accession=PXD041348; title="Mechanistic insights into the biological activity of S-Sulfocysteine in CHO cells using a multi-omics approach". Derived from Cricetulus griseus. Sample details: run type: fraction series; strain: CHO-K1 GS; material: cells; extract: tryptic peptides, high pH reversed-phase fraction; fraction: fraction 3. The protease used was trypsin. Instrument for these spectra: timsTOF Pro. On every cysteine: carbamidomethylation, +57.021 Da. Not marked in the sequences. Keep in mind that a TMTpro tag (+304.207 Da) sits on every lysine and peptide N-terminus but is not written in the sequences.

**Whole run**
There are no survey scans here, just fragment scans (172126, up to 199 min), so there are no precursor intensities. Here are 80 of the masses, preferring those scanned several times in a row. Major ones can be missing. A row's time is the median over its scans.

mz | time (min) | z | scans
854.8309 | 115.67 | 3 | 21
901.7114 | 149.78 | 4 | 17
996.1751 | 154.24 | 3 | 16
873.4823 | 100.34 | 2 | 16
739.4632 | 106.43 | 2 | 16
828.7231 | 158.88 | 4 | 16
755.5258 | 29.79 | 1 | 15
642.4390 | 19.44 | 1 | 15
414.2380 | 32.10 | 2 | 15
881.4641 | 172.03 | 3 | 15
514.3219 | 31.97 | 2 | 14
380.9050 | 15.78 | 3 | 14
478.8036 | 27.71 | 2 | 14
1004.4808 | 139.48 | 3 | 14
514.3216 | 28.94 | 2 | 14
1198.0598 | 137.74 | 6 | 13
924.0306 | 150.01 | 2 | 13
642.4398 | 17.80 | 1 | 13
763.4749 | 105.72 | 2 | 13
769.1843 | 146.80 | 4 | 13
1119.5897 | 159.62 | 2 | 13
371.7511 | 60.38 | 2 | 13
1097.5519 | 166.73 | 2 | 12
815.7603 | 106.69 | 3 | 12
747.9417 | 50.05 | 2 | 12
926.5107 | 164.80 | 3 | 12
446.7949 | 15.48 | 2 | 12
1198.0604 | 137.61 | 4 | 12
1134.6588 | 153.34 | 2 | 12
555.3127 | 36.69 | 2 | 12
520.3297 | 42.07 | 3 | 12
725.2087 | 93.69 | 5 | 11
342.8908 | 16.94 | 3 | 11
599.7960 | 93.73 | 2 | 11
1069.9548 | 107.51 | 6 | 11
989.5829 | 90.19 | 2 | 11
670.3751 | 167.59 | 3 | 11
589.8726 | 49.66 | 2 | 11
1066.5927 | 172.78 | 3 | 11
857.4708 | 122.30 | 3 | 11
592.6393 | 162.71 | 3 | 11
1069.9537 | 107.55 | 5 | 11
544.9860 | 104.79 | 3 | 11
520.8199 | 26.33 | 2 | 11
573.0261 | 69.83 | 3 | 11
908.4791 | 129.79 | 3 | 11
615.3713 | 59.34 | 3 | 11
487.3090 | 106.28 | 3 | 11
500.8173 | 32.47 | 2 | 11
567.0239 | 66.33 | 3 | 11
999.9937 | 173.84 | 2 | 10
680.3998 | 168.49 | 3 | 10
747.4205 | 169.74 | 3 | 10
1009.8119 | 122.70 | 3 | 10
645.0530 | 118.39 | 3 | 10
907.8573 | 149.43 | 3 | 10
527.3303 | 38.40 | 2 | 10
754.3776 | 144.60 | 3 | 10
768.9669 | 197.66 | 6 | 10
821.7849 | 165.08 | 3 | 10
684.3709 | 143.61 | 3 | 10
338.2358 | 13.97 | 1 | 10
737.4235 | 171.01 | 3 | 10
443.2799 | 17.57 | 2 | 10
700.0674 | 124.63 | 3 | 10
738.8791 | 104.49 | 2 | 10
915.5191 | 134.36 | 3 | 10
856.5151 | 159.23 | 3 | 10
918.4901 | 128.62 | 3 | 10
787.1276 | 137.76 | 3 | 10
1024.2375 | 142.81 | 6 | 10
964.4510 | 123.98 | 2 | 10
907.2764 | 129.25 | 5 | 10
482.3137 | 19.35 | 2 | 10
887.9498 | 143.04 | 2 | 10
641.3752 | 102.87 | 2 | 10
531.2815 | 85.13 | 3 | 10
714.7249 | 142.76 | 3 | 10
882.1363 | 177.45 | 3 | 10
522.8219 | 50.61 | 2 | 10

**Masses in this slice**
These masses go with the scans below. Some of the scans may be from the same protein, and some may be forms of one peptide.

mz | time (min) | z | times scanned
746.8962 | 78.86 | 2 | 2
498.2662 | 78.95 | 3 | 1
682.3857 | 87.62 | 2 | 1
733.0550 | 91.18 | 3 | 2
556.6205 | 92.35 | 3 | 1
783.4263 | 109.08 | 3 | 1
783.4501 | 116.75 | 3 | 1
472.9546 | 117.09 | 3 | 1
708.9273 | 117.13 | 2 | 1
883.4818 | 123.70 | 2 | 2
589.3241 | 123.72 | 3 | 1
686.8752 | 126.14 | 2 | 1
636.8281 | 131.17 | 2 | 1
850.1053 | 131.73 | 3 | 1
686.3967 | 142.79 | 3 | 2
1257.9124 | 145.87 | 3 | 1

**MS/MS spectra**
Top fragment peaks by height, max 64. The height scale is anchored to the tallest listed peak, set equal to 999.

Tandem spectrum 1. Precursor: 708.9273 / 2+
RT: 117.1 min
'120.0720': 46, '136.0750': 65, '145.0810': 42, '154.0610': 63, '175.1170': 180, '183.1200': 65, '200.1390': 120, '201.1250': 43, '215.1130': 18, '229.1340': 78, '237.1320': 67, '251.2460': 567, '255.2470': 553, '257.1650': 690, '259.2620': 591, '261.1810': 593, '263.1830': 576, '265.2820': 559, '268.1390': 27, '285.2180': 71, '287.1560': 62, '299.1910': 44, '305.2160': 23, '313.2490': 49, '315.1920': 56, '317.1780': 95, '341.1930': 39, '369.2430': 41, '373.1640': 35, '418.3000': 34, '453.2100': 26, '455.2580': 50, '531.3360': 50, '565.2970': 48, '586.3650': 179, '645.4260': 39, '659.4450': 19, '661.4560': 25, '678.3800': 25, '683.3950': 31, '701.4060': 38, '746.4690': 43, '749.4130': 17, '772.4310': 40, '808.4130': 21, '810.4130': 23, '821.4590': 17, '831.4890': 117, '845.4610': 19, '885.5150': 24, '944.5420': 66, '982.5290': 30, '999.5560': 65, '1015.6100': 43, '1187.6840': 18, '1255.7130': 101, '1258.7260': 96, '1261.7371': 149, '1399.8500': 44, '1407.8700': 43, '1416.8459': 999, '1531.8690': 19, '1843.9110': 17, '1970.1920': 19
Fragment matches:
175.1170,y1
586.3650,y5
772.4310,y7
885.5150,y8
999.5560,y9
418.3000,b1
645.4260,b3
831.4890,b5
1015.6100,b7
982.5290,y9-NH3
1416.8459,precursor
305.2160,tag ion
Leading candidate: INIADLAVQR (good, 90%)

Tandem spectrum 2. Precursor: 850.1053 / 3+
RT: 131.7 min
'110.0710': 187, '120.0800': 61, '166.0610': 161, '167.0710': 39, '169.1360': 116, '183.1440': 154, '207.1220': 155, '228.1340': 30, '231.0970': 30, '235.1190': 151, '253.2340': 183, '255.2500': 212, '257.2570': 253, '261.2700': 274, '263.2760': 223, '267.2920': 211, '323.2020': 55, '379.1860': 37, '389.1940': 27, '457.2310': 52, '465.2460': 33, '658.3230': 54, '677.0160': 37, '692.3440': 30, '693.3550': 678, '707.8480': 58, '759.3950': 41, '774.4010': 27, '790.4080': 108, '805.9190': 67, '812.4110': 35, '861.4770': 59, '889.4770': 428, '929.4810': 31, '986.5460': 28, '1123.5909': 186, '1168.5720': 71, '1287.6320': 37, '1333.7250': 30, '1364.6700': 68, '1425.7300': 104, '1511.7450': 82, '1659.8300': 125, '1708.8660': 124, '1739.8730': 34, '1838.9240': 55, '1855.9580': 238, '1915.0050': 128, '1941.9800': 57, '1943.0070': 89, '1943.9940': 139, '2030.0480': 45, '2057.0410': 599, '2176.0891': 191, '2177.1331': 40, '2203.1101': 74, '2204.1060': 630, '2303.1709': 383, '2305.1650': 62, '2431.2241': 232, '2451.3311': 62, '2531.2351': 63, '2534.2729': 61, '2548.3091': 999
Fragment matches:
1425.7300,y13
1659.8300,y15
1855.9580,y17
465.2460,b1
693.3550,b3
790.4080,b4
889.4770,b5
1123.5909,b7
1333.7250,b9
1708.8660,b13
1943.0070,b15
2057.0410,b16
2204.1060,b17
2303.1709,b18
2431.2241,b19
228.1340,y2-H2O
1838.9240,y17-NH3
861.4770,a5
1915.0050,a15
2548.3091,precursor
207.1220,PH-CO internal
235.1190,PH internal
110.0710,immonium H
120.0800,immonium F
1943.9940,b15 isotope
Leading candidate: CLDPVPHPINFGGPHNFVQV (firm, 99%)

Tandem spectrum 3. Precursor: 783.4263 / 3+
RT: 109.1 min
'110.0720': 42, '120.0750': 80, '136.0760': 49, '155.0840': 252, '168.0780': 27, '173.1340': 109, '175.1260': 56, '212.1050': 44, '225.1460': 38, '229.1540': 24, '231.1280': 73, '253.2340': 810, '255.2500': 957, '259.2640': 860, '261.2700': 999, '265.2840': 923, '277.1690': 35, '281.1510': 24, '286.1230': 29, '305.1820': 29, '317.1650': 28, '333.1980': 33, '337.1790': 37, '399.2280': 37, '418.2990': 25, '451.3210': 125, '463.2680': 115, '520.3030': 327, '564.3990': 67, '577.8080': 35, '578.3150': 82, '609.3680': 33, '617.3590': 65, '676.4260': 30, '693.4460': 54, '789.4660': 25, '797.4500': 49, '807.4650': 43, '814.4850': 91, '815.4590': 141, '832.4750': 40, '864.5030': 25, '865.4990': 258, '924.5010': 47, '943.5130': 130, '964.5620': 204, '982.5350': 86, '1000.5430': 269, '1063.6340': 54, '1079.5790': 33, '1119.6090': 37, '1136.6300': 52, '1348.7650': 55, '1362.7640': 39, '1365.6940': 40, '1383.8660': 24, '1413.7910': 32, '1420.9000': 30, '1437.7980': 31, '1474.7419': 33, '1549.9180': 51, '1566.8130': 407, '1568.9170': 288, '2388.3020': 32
Fragment matches:
451.3210,y1
564.3990,y2
693.4460,y3
865.4990,y5
964.5620,y6
1063.6340,y7
1348.7650,y10
520.3030,b3
617.3590,b4
815.4590,b6
943.5130,b7
1000.5430,b8
676.4260,y3-NH3
797.4500,b6-H2O
982.5350,b8-H2O
1079.5790,b9-H2O
212.1050,GGP internal
286.1230,PGM internal
Leading candidate: TGGPPTQGPGMVVGDELK (firm, 99%)

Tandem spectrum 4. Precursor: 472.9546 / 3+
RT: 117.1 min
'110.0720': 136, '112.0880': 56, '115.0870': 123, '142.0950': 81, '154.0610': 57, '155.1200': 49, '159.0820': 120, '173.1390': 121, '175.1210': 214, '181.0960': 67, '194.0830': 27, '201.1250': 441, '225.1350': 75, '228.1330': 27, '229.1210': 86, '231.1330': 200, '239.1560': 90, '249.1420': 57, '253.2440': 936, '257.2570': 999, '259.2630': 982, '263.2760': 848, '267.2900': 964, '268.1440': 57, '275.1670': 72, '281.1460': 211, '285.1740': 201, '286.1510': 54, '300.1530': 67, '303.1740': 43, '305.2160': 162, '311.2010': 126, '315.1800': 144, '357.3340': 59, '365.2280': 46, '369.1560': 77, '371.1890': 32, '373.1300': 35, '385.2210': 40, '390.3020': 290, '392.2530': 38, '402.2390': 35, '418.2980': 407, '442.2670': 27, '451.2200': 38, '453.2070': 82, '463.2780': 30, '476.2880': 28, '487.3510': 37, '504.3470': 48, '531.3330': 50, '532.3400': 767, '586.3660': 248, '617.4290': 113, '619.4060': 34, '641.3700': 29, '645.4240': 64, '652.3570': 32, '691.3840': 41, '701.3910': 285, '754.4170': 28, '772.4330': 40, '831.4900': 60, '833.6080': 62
The same neutral mass as scan 1, in a different charge state and at about the same time. The peaks in common include that scan's b1, b3, b5, y1, y5 and y7.
Fragment matches:
175.1210,y1
303.1740,y2
402.2390,y3
586.3660,y5
701.3910,y6
772.4330,y7
418.2980,b1
532.3400,b2
645.4240,b3
831.4900,b5
286.1510,y2-NH3
385.2210,y3-NH3
285.1740,y5-NH3(2+)
754.4170,y7-H2O
390.3020,a1
504.3470,a2
617.4290,a3
300.1530,IAD internal
371.1890,ADLA internal
112.0880,immonium R-NH3
305.2160,tag ion
Leading candidate: INIADLAVQR (firm, 99%)

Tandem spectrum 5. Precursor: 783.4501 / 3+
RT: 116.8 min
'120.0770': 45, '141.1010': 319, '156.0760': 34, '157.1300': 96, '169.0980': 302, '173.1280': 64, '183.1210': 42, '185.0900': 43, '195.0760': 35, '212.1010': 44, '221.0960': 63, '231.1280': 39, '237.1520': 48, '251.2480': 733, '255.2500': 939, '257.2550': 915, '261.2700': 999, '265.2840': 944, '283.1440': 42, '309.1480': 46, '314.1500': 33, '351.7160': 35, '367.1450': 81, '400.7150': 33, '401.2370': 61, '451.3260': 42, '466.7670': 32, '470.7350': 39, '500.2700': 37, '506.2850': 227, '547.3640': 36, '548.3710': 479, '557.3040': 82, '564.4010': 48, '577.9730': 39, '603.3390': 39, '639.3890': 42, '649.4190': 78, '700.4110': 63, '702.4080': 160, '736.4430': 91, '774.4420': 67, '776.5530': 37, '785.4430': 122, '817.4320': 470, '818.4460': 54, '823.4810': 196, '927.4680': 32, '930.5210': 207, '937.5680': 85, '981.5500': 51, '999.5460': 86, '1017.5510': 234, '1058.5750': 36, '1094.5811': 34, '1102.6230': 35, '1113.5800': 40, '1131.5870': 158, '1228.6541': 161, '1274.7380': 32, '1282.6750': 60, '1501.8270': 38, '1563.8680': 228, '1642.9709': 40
Fragment matches:
451.3260,y1
548.3710,y2
649.4190,y3
736.4430,y4
823.4810,y5
506.2850,b2
603.3390,b3
702.4080,b4
817.4320,b5
930.5210,b6
1017.5510,b7
1131.5870,b8
1228.6541,b9
999.5460,b7-H2O
1113.5800,b8-H2O
1282.6750,b10-NH3
401.2370,IISS internal
Leading candidate: SNPVDLSNPAIISSTPK (firm, 99%)

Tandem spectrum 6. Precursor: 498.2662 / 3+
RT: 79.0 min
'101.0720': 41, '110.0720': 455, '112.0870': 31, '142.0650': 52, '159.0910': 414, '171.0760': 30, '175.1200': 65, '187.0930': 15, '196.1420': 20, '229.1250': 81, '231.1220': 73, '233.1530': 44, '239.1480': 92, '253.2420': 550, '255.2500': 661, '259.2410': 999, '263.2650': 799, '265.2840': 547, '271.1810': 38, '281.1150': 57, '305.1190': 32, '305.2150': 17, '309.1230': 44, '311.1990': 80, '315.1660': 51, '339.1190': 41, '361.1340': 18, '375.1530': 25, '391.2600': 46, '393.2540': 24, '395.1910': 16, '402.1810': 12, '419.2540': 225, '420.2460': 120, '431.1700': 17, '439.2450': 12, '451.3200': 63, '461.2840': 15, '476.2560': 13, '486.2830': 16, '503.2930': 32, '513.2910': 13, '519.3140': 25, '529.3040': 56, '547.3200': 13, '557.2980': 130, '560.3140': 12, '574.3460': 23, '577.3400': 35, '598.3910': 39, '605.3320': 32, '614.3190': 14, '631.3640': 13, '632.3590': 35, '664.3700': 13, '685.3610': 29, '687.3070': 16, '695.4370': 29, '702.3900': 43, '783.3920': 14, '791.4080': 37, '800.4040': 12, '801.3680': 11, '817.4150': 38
Fragment matches:
175.1200,y1
503.2930,y4
631.3640,y5
702.3900,y6
817.4150,y7
419.2540,b1
605.3320,b2
791.4080,b4
271.1810,y2-NH3
614.3190,y5-NH3
685.3610,y6-NH3
800.4040,y7-NH3
391.2600,a1
577.3400,a2
101.0720,immonium Q
112.0870,immonium R-NH3
159.0910,immonium W
305.2150,tag ion
Leading candidate: NWADAQSQLR (firm, 99%)

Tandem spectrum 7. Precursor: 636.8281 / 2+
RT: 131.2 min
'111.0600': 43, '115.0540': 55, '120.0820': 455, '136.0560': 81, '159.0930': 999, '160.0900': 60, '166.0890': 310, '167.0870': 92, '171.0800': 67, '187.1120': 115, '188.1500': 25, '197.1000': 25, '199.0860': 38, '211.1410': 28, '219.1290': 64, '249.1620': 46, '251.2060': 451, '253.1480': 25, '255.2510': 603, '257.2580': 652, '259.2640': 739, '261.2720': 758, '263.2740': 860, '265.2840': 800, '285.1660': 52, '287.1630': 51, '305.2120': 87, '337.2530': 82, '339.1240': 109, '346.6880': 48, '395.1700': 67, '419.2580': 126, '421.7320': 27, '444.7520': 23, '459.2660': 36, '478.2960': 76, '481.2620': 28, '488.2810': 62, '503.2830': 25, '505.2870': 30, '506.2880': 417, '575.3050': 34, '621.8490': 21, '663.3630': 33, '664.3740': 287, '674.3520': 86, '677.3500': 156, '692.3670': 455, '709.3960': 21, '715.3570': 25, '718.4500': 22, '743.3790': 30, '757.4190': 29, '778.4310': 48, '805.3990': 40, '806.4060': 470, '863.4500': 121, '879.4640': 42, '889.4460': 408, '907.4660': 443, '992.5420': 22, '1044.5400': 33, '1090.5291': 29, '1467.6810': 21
Fragment matches:
166.0890,y1
419.2580,b1
506.2880,b2
692.3670,b3
806.4060,b4
907.4660,b5
488.2810,b2-H2O
674.3520,b3-H2O
889.4460,b5-H2O
1090.5291,b7-NH3
478.2960,a2
664.3740,a3
879.4640,a5
120.0820,immonium F
159.0930,immonium W
305.2120,tag ion
Leading candidate: NSWNTISF (firm, 99%)

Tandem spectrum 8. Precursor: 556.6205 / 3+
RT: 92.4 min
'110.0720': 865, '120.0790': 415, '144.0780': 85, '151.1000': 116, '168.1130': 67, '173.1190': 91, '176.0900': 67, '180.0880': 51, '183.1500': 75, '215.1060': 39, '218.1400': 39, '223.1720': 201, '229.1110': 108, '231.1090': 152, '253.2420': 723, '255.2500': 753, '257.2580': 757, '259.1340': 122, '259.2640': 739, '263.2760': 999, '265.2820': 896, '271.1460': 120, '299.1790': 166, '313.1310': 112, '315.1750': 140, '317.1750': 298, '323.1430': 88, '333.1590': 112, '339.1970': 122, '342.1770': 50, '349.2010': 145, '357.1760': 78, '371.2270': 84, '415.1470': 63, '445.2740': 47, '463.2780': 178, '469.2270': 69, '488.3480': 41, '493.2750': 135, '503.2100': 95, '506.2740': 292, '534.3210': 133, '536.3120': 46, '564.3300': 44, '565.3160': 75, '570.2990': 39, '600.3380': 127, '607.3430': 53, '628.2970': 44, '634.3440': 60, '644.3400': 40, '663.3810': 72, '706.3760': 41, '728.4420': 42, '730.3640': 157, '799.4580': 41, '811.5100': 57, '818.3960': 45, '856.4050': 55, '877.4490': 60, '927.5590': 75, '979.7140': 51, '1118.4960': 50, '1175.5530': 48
Fragment matches:
506.2740,y4
730.3640,y6
877.4490,y7
463.2780,b2
534.3210,b3
357.1760,y6-NH3(2+)
445.2740,b2-H2O
110.0720,immonium H
120.0790,immonium F
Leading candidate: SAAQEFSHMLSR (tentative, 45%)

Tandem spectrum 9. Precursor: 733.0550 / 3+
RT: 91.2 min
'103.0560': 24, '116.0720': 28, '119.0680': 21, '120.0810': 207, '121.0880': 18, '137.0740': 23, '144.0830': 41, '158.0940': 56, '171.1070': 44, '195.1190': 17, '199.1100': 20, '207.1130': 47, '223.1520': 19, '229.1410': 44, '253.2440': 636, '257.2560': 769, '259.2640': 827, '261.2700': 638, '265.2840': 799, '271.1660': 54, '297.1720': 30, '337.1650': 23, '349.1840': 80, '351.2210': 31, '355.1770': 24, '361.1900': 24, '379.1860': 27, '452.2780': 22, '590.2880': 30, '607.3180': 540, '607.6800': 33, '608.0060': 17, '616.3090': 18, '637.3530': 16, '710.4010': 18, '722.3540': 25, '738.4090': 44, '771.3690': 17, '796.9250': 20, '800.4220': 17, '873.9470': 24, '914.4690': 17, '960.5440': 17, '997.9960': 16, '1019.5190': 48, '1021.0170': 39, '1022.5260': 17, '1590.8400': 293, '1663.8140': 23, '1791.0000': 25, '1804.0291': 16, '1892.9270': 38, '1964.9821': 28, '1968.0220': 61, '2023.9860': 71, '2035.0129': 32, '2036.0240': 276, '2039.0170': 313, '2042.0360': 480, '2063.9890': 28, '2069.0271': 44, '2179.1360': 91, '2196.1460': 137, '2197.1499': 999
Fragment matches:
607.3180,y5
722.3540,y6
452.2780,b1
637.3530,b3
800.4220,b4
914.4690,b5
738.4090,b7(2+)
1590.8400,b8
158.0940,y1-NH3
590.2880,y5-NH3
2197.1499,precursor
120.0810,immonium F
Leading candidate: FGQYNKEDPTSFR (good, 90%)

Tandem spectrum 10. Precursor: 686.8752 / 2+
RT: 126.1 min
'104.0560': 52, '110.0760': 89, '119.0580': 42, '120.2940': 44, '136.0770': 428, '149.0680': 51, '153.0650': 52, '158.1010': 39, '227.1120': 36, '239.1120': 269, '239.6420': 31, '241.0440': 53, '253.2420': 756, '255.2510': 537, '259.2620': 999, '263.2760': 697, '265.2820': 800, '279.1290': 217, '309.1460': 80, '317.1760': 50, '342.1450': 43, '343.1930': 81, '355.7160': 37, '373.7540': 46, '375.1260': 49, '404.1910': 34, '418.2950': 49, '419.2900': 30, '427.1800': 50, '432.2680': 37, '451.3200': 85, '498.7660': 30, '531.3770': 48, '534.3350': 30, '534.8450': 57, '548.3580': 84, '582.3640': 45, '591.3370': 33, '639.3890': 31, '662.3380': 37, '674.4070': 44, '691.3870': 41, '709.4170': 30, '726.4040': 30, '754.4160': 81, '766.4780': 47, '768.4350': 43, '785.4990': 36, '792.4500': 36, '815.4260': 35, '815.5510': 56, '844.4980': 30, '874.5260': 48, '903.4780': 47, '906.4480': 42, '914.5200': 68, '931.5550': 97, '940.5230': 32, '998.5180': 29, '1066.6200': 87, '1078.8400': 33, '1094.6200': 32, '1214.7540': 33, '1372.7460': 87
Fragment matches:
279.1290,y2
418.2950,b1
531.3770,b2
874.5260,b6
931.5550,b7
1094.6200,b8
914.5200,b7-NH3
1066.6200,a8
136.0770,immonium Y
Leading candidate: LLNTAGGYPY (speculative, 35%)

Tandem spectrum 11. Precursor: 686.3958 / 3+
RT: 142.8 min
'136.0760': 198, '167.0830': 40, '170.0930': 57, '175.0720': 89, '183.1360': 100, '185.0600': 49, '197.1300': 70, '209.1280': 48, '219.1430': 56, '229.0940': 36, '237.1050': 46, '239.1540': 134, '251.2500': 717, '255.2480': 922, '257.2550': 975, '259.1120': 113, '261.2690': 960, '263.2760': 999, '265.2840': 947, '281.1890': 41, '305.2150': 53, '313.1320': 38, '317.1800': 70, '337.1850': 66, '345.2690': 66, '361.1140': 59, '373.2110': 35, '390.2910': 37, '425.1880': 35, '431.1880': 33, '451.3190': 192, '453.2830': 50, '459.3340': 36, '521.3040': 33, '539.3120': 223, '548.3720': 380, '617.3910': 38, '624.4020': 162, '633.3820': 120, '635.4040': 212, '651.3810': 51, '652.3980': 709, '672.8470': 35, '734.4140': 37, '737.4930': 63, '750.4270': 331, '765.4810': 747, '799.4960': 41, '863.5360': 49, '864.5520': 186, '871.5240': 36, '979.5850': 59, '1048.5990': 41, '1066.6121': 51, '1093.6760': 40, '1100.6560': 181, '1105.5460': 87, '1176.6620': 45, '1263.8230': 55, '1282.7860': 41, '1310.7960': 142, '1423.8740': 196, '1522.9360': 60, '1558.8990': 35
Fragment matches:
451.3190,y1
548.3720,y2
635.4040,y3
750.4270,y4
539.3120,b2
652.3980,b3
765.4810,b4
864.5520,b5
979.5850,b6
1066.6121,b7
617.3910,y3-H2O
521.3040,b2-H2O
1048.5990,b7-H2O
1176.6620,b8-H2O
624.4020,a3
305.2150,tag ion
Leading candidate: FSLLVDSQLDSPK (firm, 99%)

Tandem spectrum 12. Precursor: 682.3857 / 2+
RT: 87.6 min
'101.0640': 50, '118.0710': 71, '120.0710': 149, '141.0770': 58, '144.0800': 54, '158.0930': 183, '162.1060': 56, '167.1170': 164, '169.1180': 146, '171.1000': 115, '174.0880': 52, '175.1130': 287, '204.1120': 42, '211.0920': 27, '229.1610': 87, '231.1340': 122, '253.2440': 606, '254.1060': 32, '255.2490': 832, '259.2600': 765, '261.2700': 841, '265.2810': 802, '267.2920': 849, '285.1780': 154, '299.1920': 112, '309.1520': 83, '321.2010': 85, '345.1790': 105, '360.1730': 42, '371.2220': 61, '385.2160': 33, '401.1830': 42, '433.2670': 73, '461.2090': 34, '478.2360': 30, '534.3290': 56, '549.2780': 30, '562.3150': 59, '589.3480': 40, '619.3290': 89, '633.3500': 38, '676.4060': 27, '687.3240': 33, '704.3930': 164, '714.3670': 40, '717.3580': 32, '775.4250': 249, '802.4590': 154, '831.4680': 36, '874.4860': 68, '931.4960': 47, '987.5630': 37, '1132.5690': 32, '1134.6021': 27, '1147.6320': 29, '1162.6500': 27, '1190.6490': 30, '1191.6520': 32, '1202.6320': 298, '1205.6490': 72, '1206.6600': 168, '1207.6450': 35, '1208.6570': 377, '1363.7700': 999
Fragment matches:
589.3480,y5
802.4590,y8
931.4960,y9
433.2670,b1
562.3150,b2
633.3500,b3
704.3930,b4
775.4250,b5
874.4860,b6
987.5630,b7
158.0930,y1-NH3
360.1730,y3-NH3
534.3290,a2
1363.7700,precursor
Leading candidate: QEAAAVLMAR (good, 85%)

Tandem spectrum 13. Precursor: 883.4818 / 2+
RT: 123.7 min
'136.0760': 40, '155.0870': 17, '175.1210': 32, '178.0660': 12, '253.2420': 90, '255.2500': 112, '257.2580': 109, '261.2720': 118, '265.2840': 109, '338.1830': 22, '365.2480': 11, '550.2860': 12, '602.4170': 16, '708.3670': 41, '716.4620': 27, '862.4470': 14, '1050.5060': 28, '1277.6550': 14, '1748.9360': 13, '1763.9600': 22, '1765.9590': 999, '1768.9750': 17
Fragment matches:
175.1210,y1
338.1830,y2
1050.5060,y8
1277.6550,y10
602.4170,b3
716.4620,b4
1765.9590,precursor
136.0760,immonium Y
Leading candidate: AILNPLCQVDYR (good, 90%)

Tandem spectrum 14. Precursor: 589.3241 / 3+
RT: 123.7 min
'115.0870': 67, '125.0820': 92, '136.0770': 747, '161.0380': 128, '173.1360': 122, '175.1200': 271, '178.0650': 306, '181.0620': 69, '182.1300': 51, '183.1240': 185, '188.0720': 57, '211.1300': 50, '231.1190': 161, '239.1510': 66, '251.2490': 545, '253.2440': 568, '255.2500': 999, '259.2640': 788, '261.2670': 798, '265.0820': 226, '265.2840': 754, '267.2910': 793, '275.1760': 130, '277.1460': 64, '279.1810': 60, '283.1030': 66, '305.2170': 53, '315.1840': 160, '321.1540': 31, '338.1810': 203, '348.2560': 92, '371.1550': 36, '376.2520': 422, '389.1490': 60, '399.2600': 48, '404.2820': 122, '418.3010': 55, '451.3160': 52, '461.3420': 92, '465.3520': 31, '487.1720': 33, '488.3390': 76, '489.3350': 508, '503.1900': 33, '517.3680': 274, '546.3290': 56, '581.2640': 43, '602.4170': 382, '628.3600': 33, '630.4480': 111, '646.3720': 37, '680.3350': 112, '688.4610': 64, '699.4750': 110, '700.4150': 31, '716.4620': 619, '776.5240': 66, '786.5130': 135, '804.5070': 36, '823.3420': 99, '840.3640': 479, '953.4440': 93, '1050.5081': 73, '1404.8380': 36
The same neutral mass as scan 13, at another charge and at about the same time. Recurring here: scan 13's b3, b4, y1, y2 and y8.
Fragment matches:
175.1200,y1
338.1810,y2
680.3350,y5
840.3640,y6
953.4440,y7
1050.5081,y8
376.2520,b1
489.3350,b2
602.4170,b3
716.4620,b4
321.1540,y2-NH3
823.3420,y6-NH3
348.2560,a1
461.3420,a2
503.1900,CQVD internal
136.0770,immonium Y
Leading candidate: AILNPLCQVDYR (firm, 99%)

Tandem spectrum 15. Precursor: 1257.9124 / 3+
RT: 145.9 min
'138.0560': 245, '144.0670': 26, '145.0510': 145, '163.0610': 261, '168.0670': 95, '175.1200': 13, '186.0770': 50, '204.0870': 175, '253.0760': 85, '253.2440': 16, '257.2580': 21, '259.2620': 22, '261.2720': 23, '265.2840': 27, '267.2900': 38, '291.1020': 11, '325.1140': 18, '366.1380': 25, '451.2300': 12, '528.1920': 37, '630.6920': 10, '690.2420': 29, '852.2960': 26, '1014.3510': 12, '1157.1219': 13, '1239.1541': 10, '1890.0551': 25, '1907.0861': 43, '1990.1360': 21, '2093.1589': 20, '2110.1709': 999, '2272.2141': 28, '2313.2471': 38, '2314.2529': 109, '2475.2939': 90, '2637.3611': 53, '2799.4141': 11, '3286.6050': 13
Fragment matches: none made
Leading candidate: unknown

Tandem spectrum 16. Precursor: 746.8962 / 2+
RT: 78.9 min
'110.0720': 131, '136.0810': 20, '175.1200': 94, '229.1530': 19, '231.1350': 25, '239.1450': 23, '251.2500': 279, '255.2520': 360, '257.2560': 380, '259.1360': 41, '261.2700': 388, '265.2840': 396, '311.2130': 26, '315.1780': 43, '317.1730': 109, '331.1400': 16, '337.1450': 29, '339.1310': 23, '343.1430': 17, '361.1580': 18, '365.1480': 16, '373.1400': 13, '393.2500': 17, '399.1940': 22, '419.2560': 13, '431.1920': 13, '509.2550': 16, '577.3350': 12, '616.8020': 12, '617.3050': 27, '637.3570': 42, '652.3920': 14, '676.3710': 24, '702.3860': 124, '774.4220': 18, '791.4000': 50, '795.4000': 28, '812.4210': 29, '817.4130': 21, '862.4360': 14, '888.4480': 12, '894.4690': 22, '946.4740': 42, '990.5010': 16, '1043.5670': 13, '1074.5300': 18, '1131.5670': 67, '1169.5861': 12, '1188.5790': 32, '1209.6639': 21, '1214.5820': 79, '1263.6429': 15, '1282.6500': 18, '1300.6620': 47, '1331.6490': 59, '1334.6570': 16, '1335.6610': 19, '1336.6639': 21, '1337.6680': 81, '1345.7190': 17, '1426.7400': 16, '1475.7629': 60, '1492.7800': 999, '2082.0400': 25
Same neutral mass as scan 6, in a different charge state and at about the same time. Recurring here: scan 6's b1, b4, y1, y6 and y7.
Fragment matches:
175.1200,y1
702.3860,y6
817.4130,y7
888.4480,y8
1074.5300,y9
419.2560,b1
676.3710,b3
791.4000,b4
862.4360,b5
990.5010,b6
1300.6620,b9-H2O
577.3350,a2
1492.7800,precursor
Leading candidate: NWADAQSQLR (good, 90%)

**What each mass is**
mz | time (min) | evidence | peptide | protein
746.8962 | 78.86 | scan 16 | NWADAQSQLR | Sec23b
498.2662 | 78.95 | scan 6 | NWADAQSQLR | Sec23b
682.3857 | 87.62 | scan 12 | QEAAAVLMAR | Sec23b
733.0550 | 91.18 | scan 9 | FGQYNKEDPTSFR | Sec23b
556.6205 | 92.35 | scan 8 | SAAQEFSHMLSR (only a guess) | Contactin associated protein-like 1 (A0A8C2N713), if the peptide is right
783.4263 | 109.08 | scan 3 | TGGPPTQGPGMVVGDELK | Sec23b
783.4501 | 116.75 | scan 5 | SNPVDLSNPAIISSTPK | Ralgapb
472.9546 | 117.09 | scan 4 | INIADLAVQR | Contactin associated protein-like 1 (A0A8C2N713)
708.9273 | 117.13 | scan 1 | INIADLAVQR | Contactin associated protein-like 1 (A0A8C2N713)
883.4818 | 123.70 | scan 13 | AILNPLCQVDYR | Sec23b
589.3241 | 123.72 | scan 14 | AILNPLCQVDYR | Sec23b
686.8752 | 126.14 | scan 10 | LLNTAGGYPY (only a guess) | Contactin associated protein-like 1 (A0A8C2N713), if the peptide is right
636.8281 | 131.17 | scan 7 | NSWNTISF | Contactin associated protein-like 1 (A0A8C2N713)
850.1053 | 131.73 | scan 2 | CLDPVPHPINFGGPHNFVQV | Contactin associated protein-like 1 (A0A8C2N713)
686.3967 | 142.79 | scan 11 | FSLLVDSQLDSPK | Contactin associated protein-like 1 (A0A8C2N713)
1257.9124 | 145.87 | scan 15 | unknown | -

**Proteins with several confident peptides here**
- Scans 1, 2, 4, 7 and 11: 4 peptides of Contactin associated protein-like 1 (A0A8C2N713). These scans cover residues 341-350, 364-383, 792-799 and 1178-1190 of its 1401 residues. Scans 8 and 10 may belong here too.
- Scans 3, 6, 9, 12, 13, 14 and 16: 5 peptides of Protein transport protein SEC23 (Sec23b, A0A3L7HE66). These scans cover residues 68-79, 292-309, 504-513, 521-530 and 559-571 of its 767 residues.